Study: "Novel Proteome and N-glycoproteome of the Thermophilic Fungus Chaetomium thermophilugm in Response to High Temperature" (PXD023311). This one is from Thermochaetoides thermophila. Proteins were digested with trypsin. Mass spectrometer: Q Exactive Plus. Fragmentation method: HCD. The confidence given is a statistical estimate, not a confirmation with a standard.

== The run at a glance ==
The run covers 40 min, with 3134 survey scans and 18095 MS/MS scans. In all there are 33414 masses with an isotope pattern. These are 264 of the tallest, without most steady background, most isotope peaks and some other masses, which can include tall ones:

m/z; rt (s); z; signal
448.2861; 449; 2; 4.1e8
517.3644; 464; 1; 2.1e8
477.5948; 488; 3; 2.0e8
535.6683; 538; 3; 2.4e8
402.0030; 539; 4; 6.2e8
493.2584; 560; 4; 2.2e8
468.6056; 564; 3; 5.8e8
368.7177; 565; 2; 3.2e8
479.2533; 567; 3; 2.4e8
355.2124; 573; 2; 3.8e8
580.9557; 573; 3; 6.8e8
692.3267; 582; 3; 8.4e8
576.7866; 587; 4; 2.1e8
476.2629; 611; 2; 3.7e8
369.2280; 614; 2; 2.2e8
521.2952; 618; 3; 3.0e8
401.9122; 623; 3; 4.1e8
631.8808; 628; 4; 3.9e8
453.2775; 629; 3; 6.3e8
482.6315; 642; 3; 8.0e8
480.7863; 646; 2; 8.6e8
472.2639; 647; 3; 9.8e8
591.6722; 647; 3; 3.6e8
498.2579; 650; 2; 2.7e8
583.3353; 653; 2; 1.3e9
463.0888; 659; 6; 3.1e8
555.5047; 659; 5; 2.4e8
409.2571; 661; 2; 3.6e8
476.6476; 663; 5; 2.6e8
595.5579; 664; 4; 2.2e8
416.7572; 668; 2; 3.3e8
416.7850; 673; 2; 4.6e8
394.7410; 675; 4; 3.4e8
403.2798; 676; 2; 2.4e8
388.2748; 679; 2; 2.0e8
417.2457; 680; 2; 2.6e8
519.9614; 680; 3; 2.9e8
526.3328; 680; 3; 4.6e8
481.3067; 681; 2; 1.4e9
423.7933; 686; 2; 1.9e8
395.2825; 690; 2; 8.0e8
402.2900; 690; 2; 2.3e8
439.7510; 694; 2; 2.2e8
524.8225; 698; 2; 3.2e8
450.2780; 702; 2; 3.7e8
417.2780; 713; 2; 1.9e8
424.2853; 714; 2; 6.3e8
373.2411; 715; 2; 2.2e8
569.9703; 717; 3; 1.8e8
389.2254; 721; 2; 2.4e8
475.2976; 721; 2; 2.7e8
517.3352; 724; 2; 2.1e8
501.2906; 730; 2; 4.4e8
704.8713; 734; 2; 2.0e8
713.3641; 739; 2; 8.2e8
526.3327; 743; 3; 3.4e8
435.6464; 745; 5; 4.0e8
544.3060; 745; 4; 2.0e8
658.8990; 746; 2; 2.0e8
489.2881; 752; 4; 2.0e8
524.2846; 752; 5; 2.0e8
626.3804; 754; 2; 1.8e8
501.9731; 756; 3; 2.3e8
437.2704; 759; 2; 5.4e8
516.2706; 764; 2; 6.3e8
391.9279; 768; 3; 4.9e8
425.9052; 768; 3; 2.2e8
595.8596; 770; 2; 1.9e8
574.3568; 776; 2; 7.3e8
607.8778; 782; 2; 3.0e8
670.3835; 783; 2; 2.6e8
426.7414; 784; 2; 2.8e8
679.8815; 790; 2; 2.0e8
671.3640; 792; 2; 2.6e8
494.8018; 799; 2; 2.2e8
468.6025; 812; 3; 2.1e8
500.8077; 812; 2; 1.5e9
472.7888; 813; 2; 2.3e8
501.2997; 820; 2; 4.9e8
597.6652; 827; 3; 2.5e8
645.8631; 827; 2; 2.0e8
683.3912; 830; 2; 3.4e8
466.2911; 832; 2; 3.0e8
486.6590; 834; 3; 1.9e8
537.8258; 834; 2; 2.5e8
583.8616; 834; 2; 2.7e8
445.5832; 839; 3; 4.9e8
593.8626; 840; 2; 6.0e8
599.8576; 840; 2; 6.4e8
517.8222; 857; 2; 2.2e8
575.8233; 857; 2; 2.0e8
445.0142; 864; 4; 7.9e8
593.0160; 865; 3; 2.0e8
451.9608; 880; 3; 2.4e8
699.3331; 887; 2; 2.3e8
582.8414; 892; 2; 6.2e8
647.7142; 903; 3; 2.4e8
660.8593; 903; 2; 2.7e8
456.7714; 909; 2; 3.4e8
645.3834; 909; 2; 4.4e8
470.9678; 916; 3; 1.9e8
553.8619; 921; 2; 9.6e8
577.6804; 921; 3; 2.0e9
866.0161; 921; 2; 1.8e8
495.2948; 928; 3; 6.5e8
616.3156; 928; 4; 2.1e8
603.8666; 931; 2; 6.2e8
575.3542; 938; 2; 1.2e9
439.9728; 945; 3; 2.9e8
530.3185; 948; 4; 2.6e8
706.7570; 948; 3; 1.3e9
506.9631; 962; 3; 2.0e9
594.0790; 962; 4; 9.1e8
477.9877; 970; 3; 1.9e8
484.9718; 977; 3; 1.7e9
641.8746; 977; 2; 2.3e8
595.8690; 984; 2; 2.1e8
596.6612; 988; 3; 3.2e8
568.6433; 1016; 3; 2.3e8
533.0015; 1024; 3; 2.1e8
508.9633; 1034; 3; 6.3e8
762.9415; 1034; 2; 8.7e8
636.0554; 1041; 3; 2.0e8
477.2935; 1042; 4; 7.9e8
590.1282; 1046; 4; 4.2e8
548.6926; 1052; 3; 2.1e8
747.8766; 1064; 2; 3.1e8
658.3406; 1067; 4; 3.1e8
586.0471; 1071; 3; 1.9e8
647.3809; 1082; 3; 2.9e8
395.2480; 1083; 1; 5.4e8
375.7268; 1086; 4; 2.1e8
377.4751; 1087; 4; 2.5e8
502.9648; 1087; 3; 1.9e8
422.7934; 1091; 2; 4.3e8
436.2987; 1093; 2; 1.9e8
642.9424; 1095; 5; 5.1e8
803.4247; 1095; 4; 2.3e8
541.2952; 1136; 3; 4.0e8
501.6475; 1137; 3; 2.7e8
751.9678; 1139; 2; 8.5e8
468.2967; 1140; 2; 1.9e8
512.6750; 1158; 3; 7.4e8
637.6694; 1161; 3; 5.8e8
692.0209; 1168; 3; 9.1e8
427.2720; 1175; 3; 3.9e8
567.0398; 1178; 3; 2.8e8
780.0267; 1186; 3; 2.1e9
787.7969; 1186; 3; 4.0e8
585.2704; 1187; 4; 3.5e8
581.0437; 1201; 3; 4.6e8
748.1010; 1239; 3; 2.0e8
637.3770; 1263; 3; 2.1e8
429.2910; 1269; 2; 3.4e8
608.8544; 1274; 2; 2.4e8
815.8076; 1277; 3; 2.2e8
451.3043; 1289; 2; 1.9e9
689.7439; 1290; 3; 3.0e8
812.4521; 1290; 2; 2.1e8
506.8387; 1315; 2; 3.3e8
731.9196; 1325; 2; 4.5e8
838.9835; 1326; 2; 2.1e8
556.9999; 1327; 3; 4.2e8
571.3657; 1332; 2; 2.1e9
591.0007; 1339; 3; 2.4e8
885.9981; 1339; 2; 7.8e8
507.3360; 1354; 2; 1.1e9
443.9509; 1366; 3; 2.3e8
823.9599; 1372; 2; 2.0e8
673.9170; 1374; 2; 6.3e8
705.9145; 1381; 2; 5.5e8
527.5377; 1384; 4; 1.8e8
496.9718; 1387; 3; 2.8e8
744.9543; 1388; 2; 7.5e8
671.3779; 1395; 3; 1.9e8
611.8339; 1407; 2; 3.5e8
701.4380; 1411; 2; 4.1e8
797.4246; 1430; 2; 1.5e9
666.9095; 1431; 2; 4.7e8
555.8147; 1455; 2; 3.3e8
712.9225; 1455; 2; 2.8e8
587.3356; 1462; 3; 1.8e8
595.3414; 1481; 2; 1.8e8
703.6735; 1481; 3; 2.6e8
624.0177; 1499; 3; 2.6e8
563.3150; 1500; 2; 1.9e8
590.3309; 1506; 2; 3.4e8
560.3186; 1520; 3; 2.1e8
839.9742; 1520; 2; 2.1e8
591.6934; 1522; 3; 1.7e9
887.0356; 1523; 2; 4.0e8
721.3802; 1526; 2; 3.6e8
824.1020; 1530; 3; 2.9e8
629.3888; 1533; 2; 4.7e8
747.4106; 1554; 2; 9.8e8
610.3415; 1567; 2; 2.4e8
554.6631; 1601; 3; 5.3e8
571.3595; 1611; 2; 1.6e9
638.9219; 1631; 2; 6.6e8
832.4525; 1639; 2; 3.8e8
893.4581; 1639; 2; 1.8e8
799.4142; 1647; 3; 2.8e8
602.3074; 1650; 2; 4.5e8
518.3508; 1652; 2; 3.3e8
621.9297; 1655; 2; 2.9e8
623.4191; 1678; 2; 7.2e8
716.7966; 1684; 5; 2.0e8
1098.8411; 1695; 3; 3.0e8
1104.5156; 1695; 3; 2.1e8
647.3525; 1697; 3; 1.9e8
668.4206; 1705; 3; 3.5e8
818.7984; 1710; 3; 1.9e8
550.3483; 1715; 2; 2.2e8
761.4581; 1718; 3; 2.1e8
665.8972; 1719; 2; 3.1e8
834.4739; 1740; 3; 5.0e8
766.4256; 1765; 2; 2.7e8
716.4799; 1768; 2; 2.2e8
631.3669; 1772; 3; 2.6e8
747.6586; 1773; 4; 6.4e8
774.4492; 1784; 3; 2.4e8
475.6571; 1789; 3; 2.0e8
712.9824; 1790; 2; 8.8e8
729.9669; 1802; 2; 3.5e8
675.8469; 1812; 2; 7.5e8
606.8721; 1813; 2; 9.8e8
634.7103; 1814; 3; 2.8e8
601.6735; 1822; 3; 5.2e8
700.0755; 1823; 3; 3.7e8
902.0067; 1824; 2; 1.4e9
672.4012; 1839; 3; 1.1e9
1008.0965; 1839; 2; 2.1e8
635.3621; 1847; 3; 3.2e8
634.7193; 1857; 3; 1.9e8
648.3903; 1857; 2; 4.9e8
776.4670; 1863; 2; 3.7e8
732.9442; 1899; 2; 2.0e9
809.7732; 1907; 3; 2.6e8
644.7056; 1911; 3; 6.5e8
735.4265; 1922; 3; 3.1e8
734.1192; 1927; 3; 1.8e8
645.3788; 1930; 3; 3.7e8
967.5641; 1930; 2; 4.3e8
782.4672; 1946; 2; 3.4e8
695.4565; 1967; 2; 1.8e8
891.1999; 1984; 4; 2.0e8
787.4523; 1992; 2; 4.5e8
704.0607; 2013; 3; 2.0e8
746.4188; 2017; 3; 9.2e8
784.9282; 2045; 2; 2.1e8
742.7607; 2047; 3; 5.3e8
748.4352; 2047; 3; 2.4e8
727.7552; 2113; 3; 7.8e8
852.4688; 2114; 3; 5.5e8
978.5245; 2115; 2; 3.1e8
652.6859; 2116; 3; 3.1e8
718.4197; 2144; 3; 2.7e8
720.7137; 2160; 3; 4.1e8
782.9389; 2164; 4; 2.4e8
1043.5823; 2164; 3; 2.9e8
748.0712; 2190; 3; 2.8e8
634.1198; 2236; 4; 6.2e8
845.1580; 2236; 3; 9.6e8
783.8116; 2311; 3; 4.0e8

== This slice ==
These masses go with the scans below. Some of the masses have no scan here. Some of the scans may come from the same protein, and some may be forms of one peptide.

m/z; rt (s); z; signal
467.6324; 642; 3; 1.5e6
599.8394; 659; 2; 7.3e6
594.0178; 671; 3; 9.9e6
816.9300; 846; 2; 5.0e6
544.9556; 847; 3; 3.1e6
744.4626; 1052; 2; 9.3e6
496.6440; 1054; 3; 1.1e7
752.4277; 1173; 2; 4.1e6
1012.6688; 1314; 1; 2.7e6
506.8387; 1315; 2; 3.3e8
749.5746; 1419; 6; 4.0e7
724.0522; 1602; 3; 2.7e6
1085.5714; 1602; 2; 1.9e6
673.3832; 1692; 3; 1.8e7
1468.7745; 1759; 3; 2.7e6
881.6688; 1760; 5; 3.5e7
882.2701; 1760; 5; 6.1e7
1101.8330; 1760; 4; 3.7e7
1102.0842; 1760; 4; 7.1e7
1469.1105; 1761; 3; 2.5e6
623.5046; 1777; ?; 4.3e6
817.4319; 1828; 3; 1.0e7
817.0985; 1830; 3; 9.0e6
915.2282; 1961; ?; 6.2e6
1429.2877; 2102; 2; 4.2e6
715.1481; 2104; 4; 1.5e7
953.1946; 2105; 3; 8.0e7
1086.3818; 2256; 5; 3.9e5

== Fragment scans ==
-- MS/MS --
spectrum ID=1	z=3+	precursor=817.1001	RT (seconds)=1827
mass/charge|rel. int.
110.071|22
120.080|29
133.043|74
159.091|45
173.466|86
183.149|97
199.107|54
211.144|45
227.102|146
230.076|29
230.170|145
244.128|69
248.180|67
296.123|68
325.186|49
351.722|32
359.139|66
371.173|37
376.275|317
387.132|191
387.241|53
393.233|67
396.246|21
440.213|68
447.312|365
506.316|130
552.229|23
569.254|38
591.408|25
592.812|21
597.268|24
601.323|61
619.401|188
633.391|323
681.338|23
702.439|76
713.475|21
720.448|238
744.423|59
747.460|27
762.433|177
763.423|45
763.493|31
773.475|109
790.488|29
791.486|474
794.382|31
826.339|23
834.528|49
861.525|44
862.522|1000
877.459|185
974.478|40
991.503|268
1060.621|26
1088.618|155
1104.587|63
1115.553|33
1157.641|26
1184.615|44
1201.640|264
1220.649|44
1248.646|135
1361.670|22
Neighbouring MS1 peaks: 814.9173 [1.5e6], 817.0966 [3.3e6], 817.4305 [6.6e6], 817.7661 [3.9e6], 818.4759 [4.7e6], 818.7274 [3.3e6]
Labelled peaks: 376.275: y1, 447.312: y2, 633.391: y3, 762.433: y4, 877.459: y5, 991.503: y6, 1104.587: y7, 1201.640: y8, 601.323: y8^2+, 1361.670: y9, 681.338: y9^2+, 794.382: y11^2+, 393.233: b1, 506.316: b2, 619.401: b3, 720.448: b4, 791.486: b5, 862.522: b6, 1088.618: b8, 1248.646: b9, 744.423: y4-H2O, 974.478: y6-NH3, 1184.615: y8-NH3, 592.812: y8-NH3^2+, 702.439: b4-H2O, 773.475: b5-H2O, 591.408: a3, 763.493: a5, 834.528: a6, 1060.621: a8, 1220.649: a9, 183.149: int. PL-CO, 199.107: int. PE-CO, 211.144: int. PL, 227.102: int. PE, 230.076: int. ND, 244.128: int. TAA, 325.186: int. PLN, 371.173: int. C[+57.0215]PL, 387.132: int. PEC[+57.0215], 440.213: int. PLND, 569.254: int. PLNDE, 597.268: int. PEC[+57.0215]PL, 133.043: immonium C(cam), 159.091: immonium W, 230.170: cleaved tag
Putative peptide: [+229.1629]-YLITAAPEC[+57.0215]PLNDEWAK[+229.1629] (prob. 99%)
Protein: chitinase (CTHT_0012900, G0S1A4, Chaetomium thermophilum)

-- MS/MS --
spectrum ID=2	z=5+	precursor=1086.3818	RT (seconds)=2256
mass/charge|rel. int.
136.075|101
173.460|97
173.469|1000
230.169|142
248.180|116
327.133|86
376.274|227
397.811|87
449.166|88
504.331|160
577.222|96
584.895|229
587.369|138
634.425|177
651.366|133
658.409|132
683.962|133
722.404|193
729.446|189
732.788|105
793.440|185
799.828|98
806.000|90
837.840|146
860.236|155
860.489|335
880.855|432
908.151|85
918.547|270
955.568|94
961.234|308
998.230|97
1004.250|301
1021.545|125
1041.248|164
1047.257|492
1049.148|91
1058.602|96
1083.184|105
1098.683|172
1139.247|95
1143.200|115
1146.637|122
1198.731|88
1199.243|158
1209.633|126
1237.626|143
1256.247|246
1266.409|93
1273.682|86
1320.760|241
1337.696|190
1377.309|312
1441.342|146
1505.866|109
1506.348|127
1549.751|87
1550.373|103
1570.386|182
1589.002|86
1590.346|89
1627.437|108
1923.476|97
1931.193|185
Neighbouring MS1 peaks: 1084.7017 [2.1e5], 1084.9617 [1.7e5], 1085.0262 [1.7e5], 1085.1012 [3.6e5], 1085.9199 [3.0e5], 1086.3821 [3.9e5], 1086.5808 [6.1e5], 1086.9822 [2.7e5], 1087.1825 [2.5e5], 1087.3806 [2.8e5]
Labelled peaks: 376.274: y1, 504.331: y2, 651.366: y3, 722.404: y4, 793.440: y5, 1021.545: y7, 1209.633: y9, 1337.696: y10, 584.895: b6^2+, 634.425: b7^2+, 683.962: b8^2+, 806.000: b10^2+, 1049.148: b12^2+, 1098.683: b13^2+, 732.788: b13^3+, 1198.731: b15^2+, 1256.247: b16^2+, 837.840: b16^3+, 1320.760: b17^2+, 880.855: b17^3+, 1377.309: b18^2+, 918.547: b18^3+, 1441.342: b19^2+, 961.234: b19^3+, 1505.866: b20^2+, 1004.250: b20^3+, 1570.386: b21^2+, 1047.257: b21^3+, 1146.637: b24^3+, 587.369: y3-CH4SO, 658.409: y4-CH4SO, 729.446: y5-CH4SO, 1058.602: y8-CH4SO, 449.166: int. GFED, 136.075: immonium Y, 230.169: cleaved tag, 1199.243: b15^2+ M+1
Putative peptide: [+229.1629]-K[+229.1629]LQINLVVEDEK[+229.1629]VSLDELQEEIQGFEDYVQSTDIAAM[+15.9949]QK[+229.1629] (prob. 99%)
Protein: Elongation factor 1-beta (CTHT_0047780, G0SAU1, Chaetomium thermophilum)

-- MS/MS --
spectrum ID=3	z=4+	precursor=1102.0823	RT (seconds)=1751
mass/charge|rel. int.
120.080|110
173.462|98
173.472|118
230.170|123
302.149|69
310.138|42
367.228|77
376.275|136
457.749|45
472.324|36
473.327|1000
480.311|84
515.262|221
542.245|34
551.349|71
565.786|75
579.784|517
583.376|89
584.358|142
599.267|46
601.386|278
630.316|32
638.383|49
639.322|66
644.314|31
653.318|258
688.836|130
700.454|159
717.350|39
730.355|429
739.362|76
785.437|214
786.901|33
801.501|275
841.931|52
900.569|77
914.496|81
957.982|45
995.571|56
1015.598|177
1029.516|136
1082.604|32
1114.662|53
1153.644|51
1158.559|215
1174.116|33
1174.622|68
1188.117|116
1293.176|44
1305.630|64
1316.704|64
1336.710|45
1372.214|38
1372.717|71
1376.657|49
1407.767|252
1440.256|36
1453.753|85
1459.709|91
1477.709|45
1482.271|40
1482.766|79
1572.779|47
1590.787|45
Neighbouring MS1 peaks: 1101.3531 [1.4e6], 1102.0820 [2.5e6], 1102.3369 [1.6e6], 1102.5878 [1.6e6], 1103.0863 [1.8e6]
Labelled peaks: 376.275: y1, 473.327: y2, 601.386: y3, 700.454: y4, 801.501: y5, 900.569: y6, 1015.598: y7, 1114.662: y8, 1407.767: y23^2+, 367.228: b1, 480.311: b2, 551.349: b3, 638.383: b4, 914.496: b6, 457.749: b6^2+, 1029.516: b7, 515.262: b7^2+, 1158.559: b8, 579.784: b8^2+, 1305.630: b9, 653.318: b9^2+, 1376.657: b10, 688.836: b10^2+, 1477.709: b11, 739.362: b11^2+, 1590.787: b12, 1188.117: b18^2+, 1293.176: b20^2+, 1336.710: b21^2+, 1372.214: b22^2+, 1453.753: b23^2+, 1482.271: b24^2+, 583.376: y3-H2O, 584.358: y3-NH3, 644.314: b9-H2O^2+, 1459.709: b11-H2O, 730.355: b11-H2O^2+, 1572.779: b12-H2O, 786.901: b12-H2O^2+, 542.245: int. PETVD, 785.437: int. PGDASK[+229.1629], 120.080: immonium F, 230.170: cleaved tag, 1372.717: b22^2+ M+1, 1482.766: b24^2+ M+1
Putative peptide: [+229.1629]-HIASFEDEFATLPGDASK[+229.1629]PISAYGPETVDVTVQPK[+229.1629] via the M+1 peak (prob. 99%)
Protein: Elongation factor 1-beta (CTHT_0047780, G0SAU1, Chaetomium thermophilum)

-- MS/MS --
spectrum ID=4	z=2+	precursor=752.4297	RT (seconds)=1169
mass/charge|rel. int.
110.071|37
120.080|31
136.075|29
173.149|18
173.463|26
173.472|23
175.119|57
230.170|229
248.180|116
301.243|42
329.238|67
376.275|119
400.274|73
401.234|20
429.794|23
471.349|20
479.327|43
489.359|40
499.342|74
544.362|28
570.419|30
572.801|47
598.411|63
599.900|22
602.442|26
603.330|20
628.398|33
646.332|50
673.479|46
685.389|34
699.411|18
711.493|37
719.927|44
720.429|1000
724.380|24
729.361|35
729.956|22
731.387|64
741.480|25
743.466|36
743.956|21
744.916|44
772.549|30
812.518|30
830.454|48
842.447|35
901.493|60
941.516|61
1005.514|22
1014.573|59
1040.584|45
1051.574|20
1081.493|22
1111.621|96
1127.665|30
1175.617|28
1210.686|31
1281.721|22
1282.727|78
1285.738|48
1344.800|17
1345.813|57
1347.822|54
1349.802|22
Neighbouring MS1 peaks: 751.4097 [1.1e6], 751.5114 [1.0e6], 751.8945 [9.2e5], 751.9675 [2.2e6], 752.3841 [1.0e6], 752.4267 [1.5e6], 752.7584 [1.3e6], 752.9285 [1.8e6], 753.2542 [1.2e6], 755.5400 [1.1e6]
Labelled peaks: 175.119: y1, 646.332: y7, 1005.514: y10, 1175.617: y12, 329.238: b1, 400.274: b2, 499.342: b3, 598.411: b4, 711.493: b5, 729.361: y8-CH4SO, 842.447: y9-CH4SO, 941.516: y10-CH4SO, 1040.584: y11-CH4SO, 1111.621: y12-CH4SO, 1210.686: b11-H2O, 301.243: a1, 471.349: a3, 570.419: a4, 720.429: prec-CH4SO^2+, 230.170: cleaved tag
Putative peptide: [+229.1629]-VAVVLM[+15.9949]AGGQGTR (prob. 90%)
Protein: UDP-N-acetylglucosamine diphosphorylase (CTHT_0058610, G0SCW5, Chaetomium thermophilum)
Likely co-fragmented peptide: [+229.1629]-GNTTQVALIK[+229.1629] (2+), giving 376.275: y1, 401.234: b2, 489.359: y2, 602.442: y3, 603.330: b4, 673.479: y4, 731.387: b5, 772.549: y5, 830.454: b6, 901.493: b7, 1014.573: b8, 1127.665: b9

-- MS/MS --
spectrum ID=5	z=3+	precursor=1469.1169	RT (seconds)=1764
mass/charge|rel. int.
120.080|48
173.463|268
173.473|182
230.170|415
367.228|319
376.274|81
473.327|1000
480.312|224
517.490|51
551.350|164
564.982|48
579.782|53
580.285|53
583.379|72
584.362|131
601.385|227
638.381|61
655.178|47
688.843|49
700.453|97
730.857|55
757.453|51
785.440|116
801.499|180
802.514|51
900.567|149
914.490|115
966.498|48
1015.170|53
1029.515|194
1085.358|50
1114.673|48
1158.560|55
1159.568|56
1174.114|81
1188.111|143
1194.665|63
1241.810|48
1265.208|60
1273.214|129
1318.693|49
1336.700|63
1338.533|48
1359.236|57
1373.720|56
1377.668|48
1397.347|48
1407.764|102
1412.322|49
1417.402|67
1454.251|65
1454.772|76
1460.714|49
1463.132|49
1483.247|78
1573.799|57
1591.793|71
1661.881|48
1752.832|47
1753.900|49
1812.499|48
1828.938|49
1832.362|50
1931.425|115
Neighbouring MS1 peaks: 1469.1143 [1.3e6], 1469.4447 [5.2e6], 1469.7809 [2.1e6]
Labelled peaks: 376.274: y1, 473.327: y2, 601.385: y3, 700.453: y4, 801.499: y5, 900.567: y6, 1114.673: y8, 1661.881: y13, 1273.214: y20^2+, 1359.236: y22^2+, 1407.764: y23^2+, 367.228: b1, 480.312: b2, 551.350: b3, 638.381: b4, 914.490: b6, 1029.515: b7, 1158.560: b8, 579.782: b8^2+, 1188.111: b18^2+, 1336.700: b21^2+, 583.379: y3-H2O, 584.362: y3-NH3, 120.080: immonium F, 230.170: cleaved tag, 580.285: b8^2+ M+1, 1159.568: b8 M+1
Putative peptide: [+229.1629]-HIASFEDEFATLPGDASK[+229.1629]PISAYGPETVDVTVQPK[+229.1629] via the M+1 peak (prob. 99%)
Protein: Elongation factor 1-beta (CTHT_0047780, G0SAU1, Chaetomium thermophilum)

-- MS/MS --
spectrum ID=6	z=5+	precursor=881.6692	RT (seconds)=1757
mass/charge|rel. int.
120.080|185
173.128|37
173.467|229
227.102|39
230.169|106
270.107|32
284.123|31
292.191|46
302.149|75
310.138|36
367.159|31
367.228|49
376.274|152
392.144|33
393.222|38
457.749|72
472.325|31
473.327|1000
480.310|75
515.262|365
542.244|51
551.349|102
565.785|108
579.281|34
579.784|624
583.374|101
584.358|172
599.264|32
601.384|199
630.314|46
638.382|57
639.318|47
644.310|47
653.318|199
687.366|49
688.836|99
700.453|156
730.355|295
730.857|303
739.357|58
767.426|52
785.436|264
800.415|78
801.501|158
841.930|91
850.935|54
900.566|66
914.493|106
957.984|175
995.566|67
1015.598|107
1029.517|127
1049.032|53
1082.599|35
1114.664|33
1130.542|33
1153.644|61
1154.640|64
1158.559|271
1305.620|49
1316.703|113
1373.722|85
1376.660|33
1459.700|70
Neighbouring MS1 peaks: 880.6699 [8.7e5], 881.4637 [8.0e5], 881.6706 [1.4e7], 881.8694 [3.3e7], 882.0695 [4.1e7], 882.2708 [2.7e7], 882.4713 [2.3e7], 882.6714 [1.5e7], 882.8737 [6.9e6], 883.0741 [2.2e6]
Labelled peaks: 376.274: y1, 473.327: y2, 601.384: y3, 700.453: y4, 801.501: y5, 900.566: y6, 1015.598: y7, 1114.664: y8, 367.228: b1, 480.310: b2, 551.349: b3, 638.382: b4, 914.493: b6, 457.749: b6^2+, 1029.517: b7, 515.262: b7^2+, 1158.559: b8, 579.784: b8^2+, 1305.620: b9, 653.318: b9^2+, 1376.660: b10, 688.836: b10^2+, 739.357: b11^2+, 583.374: y3-H2O, 584.358: y3-NH3, 644.310: b9-H2O^2+, 1459.700: b11-H2O, 730.355: b11-H2O^2+, 227.102: int. PE, 270.107: int. PGD, 284.123: int. GPE, 392.144: int. FED, 542.244: int. PETVD, 785.436: int. PGDASK[+229.1629], 120.080: immonium F, 230.169: cleaved tag, 730.857: b11-H2O^2+ M+1
Putative peptide: [+229.1629]-HIASFEDEFATLPGDASK[+229.1629]PISAYGPETVDVTVQPK[+229.1629] (prob. 99%)
Protein: Elongation factor 1-beta (CTHT_0047780, G0SAU1, Chaetomium thermophilum)

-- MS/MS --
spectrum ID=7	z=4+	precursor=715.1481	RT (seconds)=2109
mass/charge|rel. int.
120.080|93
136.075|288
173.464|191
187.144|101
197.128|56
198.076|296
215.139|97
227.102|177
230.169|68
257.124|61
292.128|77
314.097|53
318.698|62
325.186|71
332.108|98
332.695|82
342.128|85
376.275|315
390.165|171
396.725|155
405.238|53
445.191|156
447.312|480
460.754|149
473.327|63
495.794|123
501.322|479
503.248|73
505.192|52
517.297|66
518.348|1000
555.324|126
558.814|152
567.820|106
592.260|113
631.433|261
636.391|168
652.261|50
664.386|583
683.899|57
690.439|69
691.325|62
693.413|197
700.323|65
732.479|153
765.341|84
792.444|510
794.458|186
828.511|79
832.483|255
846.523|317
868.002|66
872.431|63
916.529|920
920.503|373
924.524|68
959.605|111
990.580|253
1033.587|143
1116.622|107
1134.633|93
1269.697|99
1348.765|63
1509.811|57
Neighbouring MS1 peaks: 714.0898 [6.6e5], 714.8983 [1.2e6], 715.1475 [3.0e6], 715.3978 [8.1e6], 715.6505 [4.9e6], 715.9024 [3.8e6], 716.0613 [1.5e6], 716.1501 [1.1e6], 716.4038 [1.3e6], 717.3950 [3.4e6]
Labelled peaks: 376.275: y1, 447.312: y2, 518.348: y3, 631.433: y4, 732.479: y5, 846.523: y6, 959.605: y7, 1348.765: y10, 501.322: b3, 664.386: b4, 792.444: b5, 920.503: b6, 1033.587: b7, 1134.633: b8, 1509.811: b11, 828.511: y6-H2O, 1116.622: b8-H2O, 473.327: a3, 636.391: a4, 187.144: int. LT-CO, 197.128: int. LT-H2O, 215.139: int. LT, 227.102: int. PE, 257.124: int. QQ, 292.128: int. YQ, 342.128: int. DPE, 390.165: int. PEY, 503.248: int. PEYI, 505.192: int. DPEY, 120.080: immonium F, 136.075: immonium Y, 230.169: cleaved tag
Putative peptide: [+229.1629]-ASLYQQLTLFDPEYINTIAAK[+229.1629] (prob. 99%)
Protein: UDP-N-acetylglucosamine diphosphorylase (CTHT_0058610, G0SCW5, Chaetomium thermophilum)

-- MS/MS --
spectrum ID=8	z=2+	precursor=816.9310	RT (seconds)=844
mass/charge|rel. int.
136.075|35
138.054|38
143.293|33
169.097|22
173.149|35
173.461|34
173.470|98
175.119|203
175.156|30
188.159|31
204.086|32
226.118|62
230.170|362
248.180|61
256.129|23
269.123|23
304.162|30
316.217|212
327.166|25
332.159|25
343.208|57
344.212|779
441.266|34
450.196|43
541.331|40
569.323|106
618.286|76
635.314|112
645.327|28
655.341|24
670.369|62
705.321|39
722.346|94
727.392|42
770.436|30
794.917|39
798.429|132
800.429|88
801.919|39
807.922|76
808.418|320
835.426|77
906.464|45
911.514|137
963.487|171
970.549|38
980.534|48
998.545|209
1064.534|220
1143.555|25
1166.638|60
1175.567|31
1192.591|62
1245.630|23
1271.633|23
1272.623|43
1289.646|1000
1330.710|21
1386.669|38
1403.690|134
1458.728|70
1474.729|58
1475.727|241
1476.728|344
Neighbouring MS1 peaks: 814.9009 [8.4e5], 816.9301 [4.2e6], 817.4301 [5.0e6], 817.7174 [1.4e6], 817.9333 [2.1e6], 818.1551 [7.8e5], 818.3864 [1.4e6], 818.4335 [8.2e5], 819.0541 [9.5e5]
Labelled peaks: 175.119: y1, 304.162: y2, 635.314: y5, 722.346: y6, 835.426: y7, 906.464: y8, 963.487: y9, 1064.534: y10, 1192.591: y11, 1289.646: y12, 645.327: y12^2+, 344.212: b1, 441.266: b2, 569.323: b3, 670.369: b4, 727.392: b5, 798.429: b6, 911.514: b7, 998.545: b8, 1166.638: b10, 1458.728: b12, 450.196: y3-NH3, 618.286: y5-NH3, 705.321: y6-NH3, 1175.567: y11-NH3, 1271.633: y12-H2O, 1272.623: y12-NH3, 980.534: b8-H2O, 316.217: a1, 541.331: a3, 770.436: a6, 970.549: a8, 807.922: prec-H2O^2+, 808.418: prec-NH3^2+, 169.097: int. PA, 226.118: int. PQ, 256.129: int. SPA, 327.166: int. PQT, 332.159: int. PAY, 136.075: immonium Y, 230.170: cleaved tag
Putative peptide: [+229.1629]-NPQTGALSPAYER (prob. 99%)
Protein: Terpene synthase (CTHT_0041090, G0SA58, Chaetomium thermophilum)

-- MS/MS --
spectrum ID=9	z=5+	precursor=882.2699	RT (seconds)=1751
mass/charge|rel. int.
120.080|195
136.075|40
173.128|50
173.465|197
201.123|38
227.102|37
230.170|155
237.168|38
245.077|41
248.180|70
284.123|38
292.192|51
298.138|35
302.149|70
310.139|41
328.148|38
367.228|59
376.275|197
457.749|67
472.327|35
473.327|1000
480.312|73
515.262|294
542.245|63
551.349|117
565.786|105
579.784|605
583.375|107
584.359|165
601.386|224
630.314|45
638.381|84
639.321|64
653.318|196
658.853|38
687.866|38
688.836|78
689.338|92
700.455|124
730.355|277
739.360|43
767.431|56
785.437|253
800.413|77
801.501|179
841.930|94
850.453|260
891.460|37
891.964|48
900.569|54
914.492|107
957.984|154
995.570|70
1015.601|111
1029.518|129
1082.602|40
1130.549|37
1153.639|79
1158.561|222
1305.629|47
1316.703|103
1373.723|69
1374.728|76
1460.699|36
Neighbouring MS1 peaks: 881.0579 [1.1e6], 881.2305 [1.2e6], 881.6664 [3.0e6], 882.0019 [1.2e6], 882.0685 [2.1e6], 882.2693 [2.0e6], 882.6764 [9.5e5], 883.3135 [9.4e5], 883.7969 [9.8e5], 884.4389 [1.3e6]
Labelled peaks: 376.275: y1, 473.327: y2, 237.168: y2^2+, 601.386: y3, 700.455: y4, 801.501: y5, 900.569: y6, 1015.601: y7, 367.228: b1, 480.312: b2, 551.349: b3, 638.381: b4, 914.492: b6, 457.749: b6^2+, 1029.518: b7, 515.262: b7^2+, 1158.561: b8, 579.784: b8^2+, 1305.629: b9, 653.318: b9^2+, 688.836: b10^2+, 739.360: b11^2+, 891.460: b21^3+, 583.375: y3-H2O, 584.359: y3-NH3, 730.355: b11-H2O^2+, 173.128: int. IS-CO, 201.123: int. IS, 227.102: int. PE, 245.077: int. ED, 284.123: int. GPE, 310.139: int. PET-H2O, 328.148: int. PET, 542.245: int. PETVD, 785.437: int. PGDASK[+229.1629], 120.080: immonium F, 136.075: immonium Y, 230.170: cleaved tag, 689.338: b10^2+ M+1
Putative peptide: [+229.1629]-HIASFEDEFATLPGDASK[+229.1629]PISAYGPETVDVTVQPK[+229.1629] via the M+3 peak (prob. 99%)
Protein: Elongation factor 1-beta (CTHT_0047780, G0SAU1, Chaetomium thermophilum)

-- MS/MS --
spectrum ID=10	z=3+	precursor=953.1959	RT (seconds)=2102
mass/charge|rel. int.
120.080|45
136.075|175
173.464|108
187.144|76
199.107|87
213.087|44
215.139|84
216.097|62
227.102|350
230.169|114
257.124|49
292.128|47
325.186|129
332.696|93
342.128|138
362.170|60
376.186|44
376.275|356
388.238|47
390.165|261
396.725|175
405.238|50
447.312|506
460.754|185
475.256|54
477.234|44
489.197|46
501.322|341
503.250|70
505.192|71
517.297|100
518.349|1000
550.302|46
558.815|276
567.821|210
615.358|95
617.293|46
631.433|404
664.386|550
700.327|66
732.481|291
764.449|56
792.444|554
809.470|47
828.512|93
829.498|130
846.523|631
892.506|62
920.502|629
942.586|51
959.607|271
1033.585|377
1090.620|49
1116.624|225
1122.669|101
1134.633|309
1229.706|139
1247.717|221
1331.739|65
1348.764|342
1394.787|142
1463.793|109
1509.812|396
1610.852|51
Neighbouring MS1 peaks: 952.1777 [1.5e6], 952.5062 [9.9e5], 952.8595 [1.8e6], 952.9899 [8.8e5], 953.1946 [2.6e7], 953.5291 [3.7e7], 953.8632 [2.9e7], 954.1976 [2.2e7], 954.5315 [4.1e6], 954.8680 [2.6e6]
The same neutral mass as scan 7, in a different charge state and at about the same time. Recurring here: that scan's y1, y2, y3, y4, y5, y6, y7 and y10.
Labelled peaks: 376.275: y1, 447.312: y2, 518.349: y3, 631.433: y4, 732.481: y5, 846.523: y6, 959.607: y7, 1122.669: y8, 1348.764: y10, 1463.793: y11, 1610.852: y12, 388.238: b2, 501.322: b3, 664.386: b4, 792.444: b5, 920.502: b6, 1033.585: b7, 1134.633: b8, 1247.717: b9, 1394.787: b10, 1509.812: b11, 828.512: y6-H2O, 829.498: y6-NH3, 942.586: y7-NH3, 1331.739: y10-NH3, 1116.624: b8-H2O, 1229.706: b9-H2O, 764.449: a5, 892.506: a6, 187.144: int. LT-CO, 199.107: int. PE-CO, 213.087: int. DP, 215.139: int. LT, 216.097: int. NT, 227.102: int. PE, 257.124: int. QQ, 292.128: int. YQ, 342.128: int. DPE, 376.186: int. LFD, 390.165: int. PEY, 477.234: int. TLFD, 489.197: int. FDPE, 503.250: int. PEYI, 505.192: int. DPEY, 617.293: int. PEYIN, 120.080: immonium F, 136.075: immonium Y, 230.169: cleaved tag
Putative peptide: [+229.1629]-ASLYQQLTLFDPEYINTIAAK[+229.1629] (prob. 99%)
Protein: UDP-N-acetylglucosamine diphosphorylase (CTHT_0058610, G0SCW5, Chaetomium thermophilum)

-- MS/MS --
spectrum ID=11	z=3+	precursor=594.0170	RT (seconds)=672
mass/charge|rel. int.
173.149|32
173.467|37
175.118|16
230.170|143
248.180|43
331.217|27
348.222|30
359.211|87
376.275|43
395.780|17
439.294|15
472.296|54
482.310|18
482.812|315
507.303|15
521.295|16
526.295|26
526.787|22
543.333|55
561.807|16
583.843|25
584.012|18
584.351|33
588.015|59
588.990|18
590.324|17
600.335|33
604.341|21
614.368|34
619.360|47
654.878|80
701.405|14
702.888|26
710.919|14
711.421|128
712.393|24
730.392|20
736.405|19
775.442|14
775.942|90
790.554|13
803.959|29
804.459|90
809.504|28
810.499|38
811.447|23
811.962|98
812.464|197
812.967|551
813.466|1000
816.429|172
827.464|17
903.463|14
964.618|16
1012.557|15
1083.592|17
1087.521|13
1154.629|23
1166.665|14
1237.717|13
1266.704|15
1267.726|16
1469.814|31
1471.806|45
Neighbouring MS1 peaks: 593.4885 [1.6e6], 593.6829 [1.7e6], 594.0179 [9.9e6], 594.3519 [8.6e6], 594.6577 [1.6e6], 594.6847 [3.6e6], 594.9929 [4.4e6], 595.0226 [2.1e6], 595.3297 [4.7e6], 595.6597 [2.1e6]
Labelled peaks: 376.275: y1, 790.554: y3, 395.780: y3^2+, 439.294: y4^2+, 964.618: y5, 482.812: y5^2+, 1166.665: y7, 583.843: y7^2+, 1237.717: y8, 619.360: y8^2+, 654.878: y9^2+, 711.421: y10^2+, 359.211: b1, 472.296: b2, 543.333: b3, 614.368: b4, 701.405: b5, 816.429: b6, 903.463: b7, 702.888: b10^2+, 331.217: a1, 588.015: prec-H2O^3+, 230.170: cleaved tag
Putative peptide: [+229.1629]-ELAASDSSGK[+229.1629]K[+229.1629] (prob. 99%)
Protein: chitinase (CTHT_0012900, G0S1A4, Chaetomium thermophilum)

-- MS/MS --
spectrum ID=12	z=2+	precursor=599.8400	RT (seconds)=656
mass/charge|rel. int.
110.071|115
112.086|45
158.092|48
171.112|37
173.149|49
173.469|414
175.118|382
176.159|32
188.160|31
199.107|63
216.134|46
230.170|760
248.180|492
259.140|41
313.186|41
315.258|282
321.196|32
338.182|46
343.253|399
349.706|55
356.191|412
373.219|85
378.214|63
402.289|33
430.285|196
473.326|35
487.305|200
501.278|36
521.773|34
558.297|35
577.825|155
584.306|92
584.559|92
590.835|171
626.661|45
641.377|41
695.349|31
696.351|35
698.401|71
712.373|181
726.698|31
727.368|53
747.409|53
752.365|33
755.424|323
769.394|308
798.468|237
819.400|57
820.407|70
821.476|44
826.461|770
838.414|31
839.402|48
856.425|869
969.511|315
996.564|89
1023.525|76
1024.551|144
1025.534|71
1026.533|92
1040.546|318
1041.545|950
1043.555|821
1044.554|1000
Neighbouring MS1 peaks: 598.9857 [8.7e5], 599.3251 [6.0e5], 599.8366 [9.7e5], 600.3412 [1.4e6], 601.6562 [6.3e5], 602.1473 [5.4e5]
Labelled peaks: 175.118: y1, 373.219: y3, 501.278: y5, 558.297: y6, 712.373: y8, 769.394: y9, 856.425: y10, 343.253: b1, 430.285: b2, 487.305: b3, 641.377: b5, 698.401: b6, 755.424: b7, 826.461: b8, 1024.551: b10, 158.092: y1-NH3, 259.140: y2-NH3, 356.191: y3-NH3, 695.349: y8-NH3, 752.365: y9-NH3, 838.414: y10-H2O, 839.402: y10-NH3, 315.258: a1, 402.289: a2, 798.468: a8, 996.564: a10, 590.835: prec-H2O^2+, 171.112: int. PT-CO, 199.107: int. PT, 112.086: immonium R-NH3, 230.170: cleaved tag
Putative peptide: [+229.1629]-LSGPGGGAPTR (prob. 99%)
Protein: Mediator of RNA polymerase II transcription subunit 8 (MED8, G0SCZ3, Chaetomium thermophilum)

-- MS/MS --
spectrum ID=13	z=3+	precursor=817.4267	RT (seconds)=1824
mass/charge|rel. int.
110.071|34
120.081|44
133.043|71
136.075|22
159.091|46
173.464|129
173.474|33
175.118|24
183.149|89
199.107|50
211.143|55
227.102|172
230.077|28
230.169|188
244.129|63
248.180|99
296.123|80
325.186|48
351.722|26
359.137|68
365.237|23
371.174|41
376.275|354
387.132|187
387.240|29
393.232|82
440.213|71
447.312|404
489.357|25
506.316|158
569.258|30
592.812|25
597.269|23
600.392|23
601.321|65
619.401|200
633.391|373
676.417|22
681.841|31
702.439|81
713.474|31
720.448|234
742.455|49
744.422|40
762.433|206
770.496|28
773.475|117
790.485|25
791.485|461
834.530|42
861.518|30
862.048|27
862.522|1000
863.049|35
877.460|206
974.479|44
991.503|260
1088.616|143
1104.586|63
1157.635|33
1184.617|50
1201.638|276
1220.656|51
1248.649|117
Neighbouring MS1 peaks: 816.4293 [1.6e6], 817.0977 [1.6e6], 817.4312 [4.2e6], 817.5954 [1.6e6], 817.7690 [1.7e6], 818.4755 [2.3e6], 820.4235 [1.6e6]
Labelled peaks: 376.275: y1, 447.312: y2, 633.391: y3, 762.433: y4, 877.460: y5, 991.503: y6, 1104.586: y7, 1201.638: y8, 601.321: y8^2+, 393.232: b1, 506.316: b2, 619.401: b3, 720.448: b4, 791.485: b5, 862.522: b6, 1088.616: b8, 1248.649: b9, 744.422: y4-H2O, 974.479: y6-NH3, 1184.617: y8-NH3, 592.812: y8-NH3^2+, 702.439: b4-H2O, 773.475: b5-H2O, 365.237: a1, 834.530: a6, 1220.656: a9, 183.149: int. PL-CO, 199.107: int. PE-CO, 211.143: int. PL, 227.102: int. PE, 230.077: int. ND, 244.129: int. TAA, 325.186: int. PLN, 371.174: int. C[+57.0215]PL, 387.132: int. PEC[+57.0215], 440.213: int. PLND, 569.258: int. PLNDE, 597.269: int. PEC[+57.0215]PL, 133.043: immonium C(cam), 136.075: immonium Y, 159.091: immonium W, 230.169: cleaved tag
Putative peptide: [+229.1629]-YLITAAPEC[+57.0215]PLNDEWAK[+229.1629] via the M+1 peak (prob. 90%)
Protein: chitinase (CTHT_0012900, G0S1A4, Chaetomium thermophilum)

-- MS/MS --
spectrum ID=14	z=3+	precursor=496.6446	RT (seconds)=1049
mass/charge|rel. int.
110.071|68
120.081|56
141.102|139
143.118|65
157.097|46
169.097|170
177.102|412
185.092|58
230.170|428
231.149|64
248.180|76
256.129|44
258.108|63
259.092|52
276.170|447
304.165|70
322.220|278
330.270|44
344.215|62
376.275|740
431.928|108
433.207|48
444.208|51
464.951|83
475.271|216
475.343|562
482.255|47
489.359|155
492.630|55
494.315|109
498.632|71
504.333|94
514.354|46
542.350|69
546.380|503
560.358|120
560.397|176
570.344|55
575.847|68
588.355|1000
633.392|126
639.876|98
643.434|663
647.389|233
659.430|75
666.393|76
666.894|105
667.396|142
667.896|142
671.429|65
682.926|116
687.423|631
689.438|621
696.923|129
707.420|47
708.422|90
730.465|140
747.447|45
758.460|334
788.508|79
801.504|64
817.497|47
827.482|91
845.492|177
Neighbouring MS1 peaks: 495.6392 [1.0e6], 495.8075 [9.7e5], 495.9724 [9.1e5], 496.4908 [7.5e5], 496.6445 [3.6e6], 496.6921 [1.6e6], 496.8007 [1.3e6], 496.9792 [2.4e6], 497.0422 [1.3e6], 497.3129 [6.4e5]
Labelled peaks: 376.275: y1, 475.343: y2, 546.380: y3, 643.434: y4, 322.220: y4^2+, 730.465: y5, 801.504: y6, 475.271: b3, 588.355: b4, 687.423: b5, 758.460: b6, 845.492: b7, 570.344: b4-H2O, 827.482: b7-H2O, 560.358: a4, 659.430: a5, 817.497: a7, 141.102: int. PA-CO, 157.097: int. SP-CO, 169.097: int. PA, 185.092: int. SP, 256.129: int. ASP, 230.170: cleaved tag
Putative peptide: [+229.1629]-GTSLVASPAVK[+229.1629] (prob. 99%)
Protein: Small ribosomal subunit protein uS5 (CTHT_0047910, G0SAV4, Chaetomium thermophilum)

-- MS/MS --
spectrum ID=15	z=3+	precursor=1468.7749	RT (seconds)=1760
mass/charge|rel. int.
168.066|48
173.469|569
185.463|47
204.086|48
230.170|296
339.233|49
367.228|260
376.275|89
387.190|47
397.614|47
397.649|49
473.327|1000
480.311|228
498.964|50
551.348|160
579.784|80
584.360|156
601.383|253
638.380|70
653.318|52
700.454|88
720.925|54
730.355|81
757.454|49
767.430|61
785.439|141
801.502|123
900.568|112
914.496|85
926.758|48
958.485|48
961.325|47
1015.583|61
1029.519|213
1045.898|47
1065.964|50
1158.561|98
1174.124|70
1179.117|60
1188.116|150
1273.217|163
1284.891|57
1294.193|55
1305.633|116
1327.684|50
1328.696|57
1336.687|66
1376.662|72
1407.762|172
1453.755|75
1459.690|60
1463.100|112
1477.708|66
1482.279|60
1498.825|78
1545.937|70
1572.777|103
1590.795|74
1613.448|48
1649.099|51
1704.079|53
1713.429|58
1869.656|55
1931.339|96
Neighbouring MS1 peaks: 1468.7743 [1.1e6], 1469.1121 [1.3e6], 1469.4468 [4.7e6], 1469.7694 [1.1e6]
Same neutral mass as scan 6, at another charge and at about the same time. Recurring here: that scan's b9^2+, b10, y1, y2, y3, y4, y5 and y6.
Labelled peaks: 376.275: y1, 473.327: y2, 601.383: y3, 700.454: y4, 801.502: y5, 900.568: y6, 1498.825: y12, 1273.217: y20^2+, 1407.762: y23^2+, 367.228: b1, 480.311: b2, 551.348: b3, 638.380: b4, 914.496: b6, 1029.519: b7, 1158.561: b8, 579.784: b8^2+, 1305.633: b9, 653.318: b9^2+, 1376.662: b10, 1477.708: b11, 1590.795: b12, 1188.116: b18^2+, 1336.687: b21^2+, 1453.755: b23^2+, 584.360: y3-NH3, 767.430: b5-H2O, 1459.690: b11-H2O, 730.355: b11-H2O^2+, 1572.777: b12-H2O, 1179.117: b18-H2O^2+, 1327.684: b21-H2O^2+, 339.233: a1, 1463.100: prec-NH3^3+, 230.170: cleaved tag
Putative peptide: [+229.1629]-HIASFEDEFATLPGDASK[+229.1629]PISAYGPETVDVTVQPK[+229.1629] (prob. 99%)
Protein: Elongation factor 1-beta (CTHT_0047780, G0SAU1, Chaetomium thermophilum)

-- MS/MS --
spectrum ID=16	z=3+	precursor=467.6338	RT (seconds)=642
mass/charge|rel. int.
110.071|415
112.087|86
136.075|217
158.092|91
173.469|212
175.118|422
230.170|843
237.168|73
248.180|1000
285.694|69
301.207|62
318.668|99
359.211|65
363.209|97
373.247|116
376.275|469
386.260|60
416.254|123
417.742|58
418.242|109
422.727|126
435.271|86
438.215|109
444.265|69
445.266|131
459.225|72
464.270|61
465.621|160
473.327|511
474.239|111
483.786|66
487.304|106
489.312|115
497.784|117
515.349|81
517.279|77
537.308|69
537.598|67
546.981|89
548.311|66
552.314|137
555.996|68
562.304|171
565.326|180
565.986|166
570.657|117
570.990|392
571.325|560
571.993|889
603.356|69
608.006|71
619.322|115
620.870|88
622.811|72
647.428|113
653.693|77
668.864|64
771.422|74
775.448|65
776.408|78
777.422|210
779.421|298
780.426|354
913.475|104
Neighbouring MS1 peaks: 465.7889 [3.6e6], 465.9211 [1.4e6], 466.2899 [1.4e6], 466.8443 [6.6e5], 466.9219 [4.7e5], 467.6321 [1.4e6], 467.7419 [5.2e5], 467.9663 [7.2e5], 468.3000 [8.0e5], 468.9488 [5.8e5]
Labelled peaks: none
Putative peptide: unknown

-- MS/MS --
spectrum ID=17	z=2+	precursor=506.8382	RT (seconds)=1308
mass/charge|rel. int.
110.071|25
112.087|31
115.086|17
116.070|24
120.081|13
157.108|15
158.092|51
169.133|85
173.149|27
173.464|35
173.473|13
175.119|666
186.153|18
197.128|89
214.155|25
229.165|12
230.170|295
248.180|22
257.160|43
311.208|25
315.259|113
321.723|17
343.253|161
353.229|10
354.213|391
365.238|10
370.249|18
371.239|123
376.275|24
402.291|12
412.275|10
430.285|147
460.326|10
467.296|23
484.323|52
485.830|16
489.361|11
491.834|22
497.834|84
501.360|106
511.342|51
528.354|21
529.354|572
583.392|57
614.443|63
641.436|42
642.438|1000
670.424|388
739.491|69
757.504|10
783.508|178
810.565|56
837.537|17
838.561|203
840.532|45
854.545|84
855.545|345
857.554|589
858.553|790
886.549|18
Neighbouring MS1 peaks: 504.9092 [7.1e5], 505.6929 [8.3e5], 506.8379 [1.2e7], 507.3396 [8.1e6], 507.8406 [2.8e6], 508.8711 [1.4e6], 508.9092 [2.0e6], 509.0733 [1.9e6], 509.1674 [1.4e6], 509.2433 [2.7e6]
Labelled peaks: 175.119: y1, 371.239: y3, 484.323: y4, 583.392: y5, 670.424: y6, 343.253: b1, 430.285: b2, 529.354: b3, 642.438: b4, 739.491: b5, 838.561: b6, 157.108: y1-H2O, 158.092: y1-NH3, 257.160: y2-NH3, 353.229: y3-H2O, 354.213: y3-NH3, 467.296: y4-NH3, 412.275: b2-H2O, 511.342: b3-H2O, 315.259: a1, 402.291: a2, 501.360: a3, 614.443: a4, 810.565: a6, 497.834: prec-H2O^2+, 169.133: int. PV-CO, 197.128: int. PV, 112.087: immonium R-NH3, 230.170: cleaved tag
Putative peptide: [+229.1629]-LSVIPVR (prob. 99%)
Protein: Small ribosomal subunit protein uS5 (CTHT_0047910, G0SAV4, Chaetomium thermophilum)

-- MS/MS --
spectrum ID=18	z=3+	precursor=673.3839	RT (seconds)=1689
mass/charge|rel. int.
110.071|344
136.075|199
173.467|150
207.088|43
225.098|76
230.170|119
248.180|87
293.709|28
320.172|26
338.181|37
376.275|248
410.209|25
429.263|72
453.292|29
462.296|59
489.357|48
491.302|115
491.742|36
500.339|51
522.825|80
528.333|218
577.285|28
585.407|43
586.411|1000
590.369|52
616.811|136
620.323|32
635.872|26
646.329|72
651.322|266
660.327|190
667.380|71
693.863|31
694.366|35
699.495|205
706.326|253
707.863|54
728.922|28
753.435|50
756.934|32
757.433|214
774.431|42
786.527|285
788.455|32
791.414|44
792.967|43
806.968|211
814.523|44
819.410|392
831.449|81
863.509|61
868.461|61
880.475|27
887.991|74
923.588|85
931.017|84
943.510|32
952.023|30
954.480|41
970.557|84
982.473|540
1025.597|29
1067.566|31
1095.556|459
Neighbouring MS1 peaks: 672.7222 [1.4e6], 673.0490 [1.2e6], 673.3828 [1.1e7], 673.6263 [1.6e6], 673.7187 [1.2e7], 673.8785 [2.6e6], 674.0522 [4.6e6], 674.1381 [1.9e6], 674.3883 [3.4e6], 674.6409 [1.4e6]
Labelled peaks: 376.275: y1, 489.357: y2, 586.411: y3, 293.709: y3^2+, 699.495: y4, 786.527: y5, 923.588: y6, 462.296: y6^2+, 577.285: b3, 706.326: b4, 819.410: b5, 982.473: b6, 1095.556: b7, 616.811: b8^2+, 660.327: b9^2+, 453.292: y6-H2O^2+, 651.322: b9-H2O^2+, 707.863: b10-H2O^2+, 791.414: a5, 954.480: a6, 1067.566: a7, 667.380: prec-H2O^3+, 207.088: int. HS-H2O, 225.098: int. HS, 320.172: int. LHS-H2O, 338.181: int. LHS, 110.071: immonium H, 136.075: immonium Y, 230.170: cleaved tag
Putative peptide: [+229.1629]-SMEEIYLHSLPIK[+229.1629] (prob. 99%)
Protein: Small ribosomal subunit protein uS5 (CTHT_0047910, G0SAV4, Chaetomium thermophilum)

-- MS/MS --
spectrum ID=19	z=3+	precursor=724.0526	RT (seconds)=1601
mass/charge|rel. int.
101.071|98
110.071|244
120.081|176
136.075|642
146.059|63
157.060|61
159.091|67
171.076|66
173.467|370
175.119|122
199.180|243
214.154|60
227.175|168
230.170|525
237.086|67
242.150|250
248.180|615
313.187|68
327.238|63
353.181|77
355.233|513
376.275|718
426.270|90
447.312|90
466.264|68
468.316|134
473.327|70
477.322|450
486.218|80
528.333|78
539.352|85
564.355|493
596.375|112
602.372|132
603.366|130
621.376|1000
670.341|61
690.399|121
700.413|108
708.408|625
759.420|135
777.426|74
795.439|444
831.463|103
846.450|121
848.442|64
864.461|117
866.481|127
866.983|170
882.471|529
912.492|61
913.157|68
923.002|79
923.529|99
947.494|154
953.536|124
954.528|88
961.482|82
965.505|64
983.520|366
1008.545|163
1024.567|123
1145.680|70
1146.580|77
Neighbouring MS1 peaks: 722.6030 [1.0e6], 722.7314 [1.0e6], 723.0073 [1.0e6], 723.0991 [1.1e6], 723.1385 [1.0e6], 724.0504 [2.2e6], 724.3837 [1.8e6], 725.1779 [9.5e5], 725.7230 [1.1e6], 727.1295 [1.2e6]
Labelled peaks: 376.275: y1, 477.322: y2, 564.355: y3, 621.376: y4, 708.408: y5, 795.439: y6, 882.471: y7, 983.520: y8, 1146.580: y9, 227.175: b2, 355.233: b3, 468.316: b4, 539.352: b5, 596.375: b6, 953.536: b9, 1024.567: b10, 603.366: y4-H2O, 690.399: y5-H2O, 777.426: y6-H2O, 864.461: y7-H2O, 965.505: y8-H2O, 199.180: a2, 327.238: a3, 214.154: int. LQ-CO, 242.150: int. LQ, 313.187: int. QLA, 426.270: int. LQLA, 101.071: immonium Q, 136.075: immonium Y, 230.170: cleaved tag
Putative peptide: LLQLAGIEDAYTSSSGSTK[+229.1629] (prob. 99%)
Protein: Small ribosomal subunit protein uS5 (CTHT_0047910, G0SAV4, Chaetomium thermophilum)

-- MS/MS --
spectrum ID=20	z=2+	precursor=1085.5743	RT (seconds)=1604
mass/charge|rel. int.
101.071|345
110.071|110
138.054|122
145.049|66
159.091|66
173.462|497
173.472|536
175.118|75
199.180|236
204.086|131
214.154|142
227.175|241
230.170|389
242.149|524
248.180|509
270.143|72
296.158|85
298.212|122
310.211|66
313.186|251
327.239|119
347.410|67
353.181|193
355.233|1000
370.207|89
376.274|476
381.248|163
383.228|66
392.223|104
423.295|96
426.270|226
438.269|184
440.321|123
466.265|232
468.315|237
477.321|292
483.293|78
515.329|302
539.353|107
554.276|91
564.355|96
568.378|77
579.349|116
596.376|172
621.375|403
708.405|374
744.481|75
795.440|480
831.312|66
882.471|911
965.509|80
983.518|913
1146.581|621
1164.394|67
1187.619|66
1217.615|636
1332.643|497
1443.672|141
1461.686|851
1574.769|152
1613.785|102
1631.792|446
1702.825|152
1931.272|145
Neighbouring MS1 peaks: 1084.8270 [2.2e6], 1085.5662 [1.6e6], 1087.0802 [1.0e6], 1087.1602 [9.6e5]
The same neutral mass as scan 19, at another charge and at about the same time. Shared peaks include that scan's y2, y3, y4, y5, y6, y7, y8 and y9.
Labelled peaks: 376.274: y1, 477.321: y2, 564.355: y3, 621.375: y4, 708.405: y5, 795.440: y6, 882.471: y7, 983.518: y8, 1146.581: y9, 1217.615: y10, 1332.643: y11, 1461.686: y12, 1574.769: y13, 1631.792: y14, 1702.825: y15, 227.175: b2, 355.233: b3, 468.315: b4, 539.353: b5, 596.376: b6, 1187.619: b11, 965.509: y8-H2O, 1443.672: y12-H2O, 1613.785: y14-H2O, 579.349: b6-NH3, 199.180: a2, 327.239: a3, 440.321: a4, 568.378: a6, 214.154: int. LQ-CO, 242.149: int. LQ, 313.186: int. QLA, 370.207: int. QLAG, 426.270: int. LQLA, 101.071: immonium Q, 230.170: cleaved tag
Putative peptide: LLQLAGIEDAYTSSSGSTK[+229.1629] (prob. 99%)
Protein: Small ribosomal subunit protein uS5 (CTHT_0047910, G0SAV4, Chaetomium thermophilum)

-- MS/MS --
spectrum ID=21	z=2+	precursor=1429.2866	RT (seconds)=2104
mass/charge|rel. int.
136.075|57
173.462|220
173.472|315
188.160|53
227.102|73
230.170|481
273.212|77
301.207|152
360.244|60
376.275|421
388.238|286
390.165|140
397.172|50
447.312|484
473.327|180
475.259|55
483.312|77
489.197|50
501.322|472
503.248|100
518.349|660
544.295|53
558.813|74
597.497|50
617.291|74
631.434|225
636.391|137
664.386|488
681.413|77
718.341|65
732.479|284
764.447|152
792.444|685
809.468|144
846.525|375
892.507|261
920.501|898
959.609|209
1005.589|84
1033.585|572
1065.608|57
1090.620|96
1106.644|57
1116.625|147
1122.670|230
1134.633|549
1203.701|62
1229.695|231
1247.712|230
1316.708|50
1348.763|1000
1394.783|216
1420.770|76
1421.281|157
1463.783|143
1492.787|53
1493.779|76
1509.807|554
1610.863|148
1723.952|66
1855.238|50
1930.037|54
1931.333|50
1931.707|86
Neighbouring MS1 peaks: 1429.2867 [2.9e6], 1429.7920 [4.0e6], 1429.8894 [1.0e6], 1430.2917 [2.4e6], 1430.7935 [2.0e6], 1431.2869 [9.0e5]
The same neutral mass as scan 7, in a different charge state and at about the same time. The peaks in common include scan 7's y1, y2, y3, y4, y5, y6, y7 and y10.
Labelled peaks: 376.275: y1, 447.312: y2, 518.349: y3, 631.434: y4, 732.479: y5, 846.525: y6, 959.609: y7, 1122.670: y8, 1348.763: y10, 1463.783: y11, 1610.863: y12, 1723.952: y13, 301.207: b1, 388.238: b2, 501.322: b3, 664.386: b4, 792.444: b5, 920.501: b6, 1033.585: b7, 1134.633: b8, 1247.712: b9, 1394.783: b10, 1509.807: b11, 483.312: b3-H2O, 1116.625: b8-H2O, 1229.695: b9-H2O, 1492.787: b11-NH3, 273.212: a1, 360.244: a2, 473.327: a3, 636.391: a4, 764.447: a5, 892.507: a6, 1005.589: a7, 1106.644: a8, 1420.770: prec-NH3^2+, 227.102: int. PE, 390.165: int. PEY, 489.197: int. FDPE, 503.248: int. PEYI, 617.291: int. PEYIN, 718.341: int. PEYINT, 136.075: immonium Y, 230.170: cleaved tag, 1421.281: prec-NH3^2+ M+1, 1493.779: b11-NH3 M+1
Putative peptide: [+229.1629]-ASLYQQLTLFDPEYINTIAAK[+229.1629] (prob. 99%)
Protein: UDP-N-acetylglucosamine diphosphorylase (CTHT_0058610, G0SCW5, Chaetomium thermophilum)

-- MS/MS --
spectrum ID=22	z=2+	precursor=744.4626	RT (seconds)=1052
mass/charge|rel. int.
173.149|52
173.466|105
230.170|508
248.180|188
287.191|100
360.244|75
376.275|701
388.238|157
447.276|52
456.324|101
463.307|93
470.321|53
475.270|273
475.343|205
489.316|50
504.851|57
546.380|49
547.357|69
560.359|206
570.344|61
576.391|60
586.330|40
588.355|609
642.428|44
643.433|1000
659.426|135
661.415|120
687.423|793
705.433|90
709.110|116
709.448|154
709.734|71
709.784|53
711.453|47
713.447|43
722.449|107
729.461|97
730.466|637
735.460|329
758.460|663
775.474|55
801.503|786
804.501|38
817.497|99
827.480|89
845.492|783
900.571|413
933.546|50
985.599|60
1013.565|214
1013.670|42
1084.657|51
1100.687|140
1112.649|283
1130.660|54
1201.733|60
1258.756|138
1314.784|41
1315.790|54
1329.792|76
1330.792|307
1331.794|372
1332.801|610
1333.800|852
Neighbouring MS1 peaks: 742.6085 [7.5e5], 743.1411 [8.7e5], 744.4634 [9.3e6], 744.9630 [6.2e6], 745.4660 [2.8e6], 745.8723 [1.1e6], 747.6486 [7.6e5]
Same neutral mass as scan 14, in a different charge state and at about the same time. Recurring here: scan 14's b6, b7, y1, y2, y3, y4, y5 and y6.
Labelled peaks: 376.275: y1, 475.343: y2, 546.380: y3, 643.433: y4, 730.466: y5, 801.503: y6, 900.571: y7, 1100.687: y9, 1201.733: y10, 287.191: b1, 388.238: b2, 475.270: b3, 588.355: b4, 687.423: b5, 758.460: b6, 845.492: b7, 1112.649: b10, 570.344: b4-H2O, 827.480: b7-H2O, 360.244: a2, 447.276: a3, 560.359: a4, 659.426: a5, 817.497: a7, 1084.657: a10, 735.460: prec-H2O^2+, 230.170: cleaved tag
Putative peptide: [+229.1629]-GTSLVASPAVK[+229.1629] (prob. 99%)
Protein: Small ribosomal subunit protein uS5 (CTHT_0047910, G0SAV4, Chaetomium thermophilum)

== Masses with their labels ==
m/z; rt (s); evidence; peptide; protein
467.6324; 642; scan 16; unassigned; -
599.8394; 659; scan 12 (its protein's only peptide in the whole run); [+229.1629]-LSGPGGGAPTR; MED8 (rests on one peptide)
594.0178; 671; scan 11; [+229.1629]-ELAASDSSGK[+229.1629]K[+229.1629]; chitinase (G0S1A4)
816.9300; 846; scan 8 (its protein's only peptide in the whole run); [+229.1629]-NPQTGALSPAYER; Terpene synthase (G0SA58) (rests on one peptide)
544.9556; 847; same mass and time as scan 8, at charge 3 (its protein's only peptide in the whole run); [+229.1629]-NPQTGALSPAYER; Terpene synthase (G0SA58) (rests on one peptide)
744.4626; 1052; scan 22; [+229.1629]-GTSLVASPAVK[+229.1629]; Small ribosomal subunit protein uS5 (G0SAV4)
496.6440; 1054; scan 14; [+229.1629]-GTSLVASPAVK[+229.1629]; Small ribosomal subunit protein uS5 (G0SAV4)
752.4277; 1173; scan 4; [+229.1629]-VAVVLM[+15.9949]AGGQGTR; UDP-N-acetylglucosamine diphosphorylase (G0SCW5)
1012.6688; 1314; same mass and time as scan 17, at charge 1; [+229.1629]-LSVIPVR; Small ribosomal subunit protein uS5 (G0SAV4)
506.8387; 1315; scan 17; [+229.1629]-LSVIPVR; Small ribosomal subunit protein uS5 (G0SAV4)
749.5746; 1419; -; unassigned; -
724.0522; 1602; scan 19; LLQLAGIEDAYTSSSGSTK[+229.1629]; Small ribosomal subunit protein uS5 (G0SAV4)
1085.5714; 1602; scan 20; LLQLAGIEDAYTSSSGSTK[+229.1629]; Small ribosomal subunit protein uS5 (G0SAV4)
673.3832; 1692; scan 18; [+229.1629]-SMEEIYLHSLPIK[+229.1629]; Small ribosomal subunit protein uS5 (G0SAV4)
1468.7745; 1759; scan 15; [+229.1629]-HIASFEDEFATLPGDASK[+229.1629]PISAYGPETVDVTVQPK[+229.1629]; Elongation factor 1-beta (G0SAU1)
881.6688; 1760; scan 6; [+229.1629]-HIASFEDEFATLPGDASK[+229.1629]PISAYGPETVDVTVQPK[+229.1629]; Elongation factor 1-beta (G0SAU1)
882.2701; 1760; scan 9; [+229.1629]-HIASFEDEFATLPGDASK[+229.1629]PISAYGPETVDVTVQPK[+229.1629] via the M+3 peak; Elongation factor 1-beta (G0SAU1)
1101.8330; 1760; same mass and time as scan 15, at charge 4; [+229.1629]-HIASFEDEFATLPGDASK[+229.1629]PISAYGPETVDVTVQPK[+229.1629]; Elongation factor 1-beta (G0SAU1)
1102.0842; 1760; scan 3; [+229.1629]-HIASFEDEFATLPGDASK[+229.1629]PISAYGPETVDVTVQPK[+229.1629] via the M+1 peak; Elongation factor 1-beta (G0SAU1)
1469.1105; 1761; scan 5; [+229.1629]-HIASFEDEFATLPGDASK[+229.1629]PISAYGPETVDVTVQPK[+229.1629] via the M+1 peak; Elongation factor 1-beta (G0SAU1)
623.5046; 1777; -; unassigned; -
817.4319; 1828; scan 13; [+229.1629]-YLITAAPEC[+57.0215]PLNDEWAK[+229.1629] via the M+1 peak; chitinase (G0S1A4)
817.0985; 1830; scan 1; [+229.1629]-YLITAAPEC[+57.0215]PLNDEWAK[+229.1629]; chitinase (G0S1A4)
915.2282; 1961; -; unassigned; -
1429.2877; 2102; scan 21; [+229.1629]-ASLYQQLTLFDPEYINTIAAK[+229.1629]; UDP-N-acetylglucosamine diphosphorylase (G0SCW5)
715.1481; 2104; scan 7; [+229.1629]-ASLYQQLTLFDPEYINTIAAK[+229.1629]; UDP-N-acetylglucosamine diphosphorylase (G0SCW5)
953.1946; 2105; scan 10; [+229.1629]-ASLYQQLTLFDPEYINTIAAK[+229.1629]; UDP-N-acetylglucosamine diphosphorylase (G0SCW5)
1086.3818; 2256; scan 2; [+229.1629]-K[+229.1629]LQINLVVEDEK[+229.1629]VSLDELQEEIQGFEDYVQSTDIAAM[+15.9949]QK[+229.1629]; Elongation factor 1-beta (G0SAU1)

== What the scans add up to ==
- Scans 1, 11 and 13: 2 peptides of chitinase (CTHT_0012900, G0S1A4, Chaetomium thermophilum). These scans cover residues 201-228 of its 908 residues.
- Scans 2, 3, 5, 6, 9 and 15: 2 peptides of Elongation factor 1-beta (CTHT_0047780, G0SAU1, Chaetomium thermophilum). These scans cover residues 59-93 and 187-225 of its 226 residues.
- Scans 4, 7, 10 and 21: 2 peptides of UDP-N-acetylglucosamine diphosphorylase (CTHT_0058610, G0SCW5, Chaetomium thermophilum). These scans cover residues 42-62 and 111-123 of its 486 residues.
- Scans 14, 17, 18, 19, 20 and 22: 4 peptides of Small ribosomal subunit protein uS5 (CTHT_0047910, G0SAV4, Chaetomium thermophilum). These scans cover residues 60-72, 142-148, 183-193 and 195-213 of its 263 residues.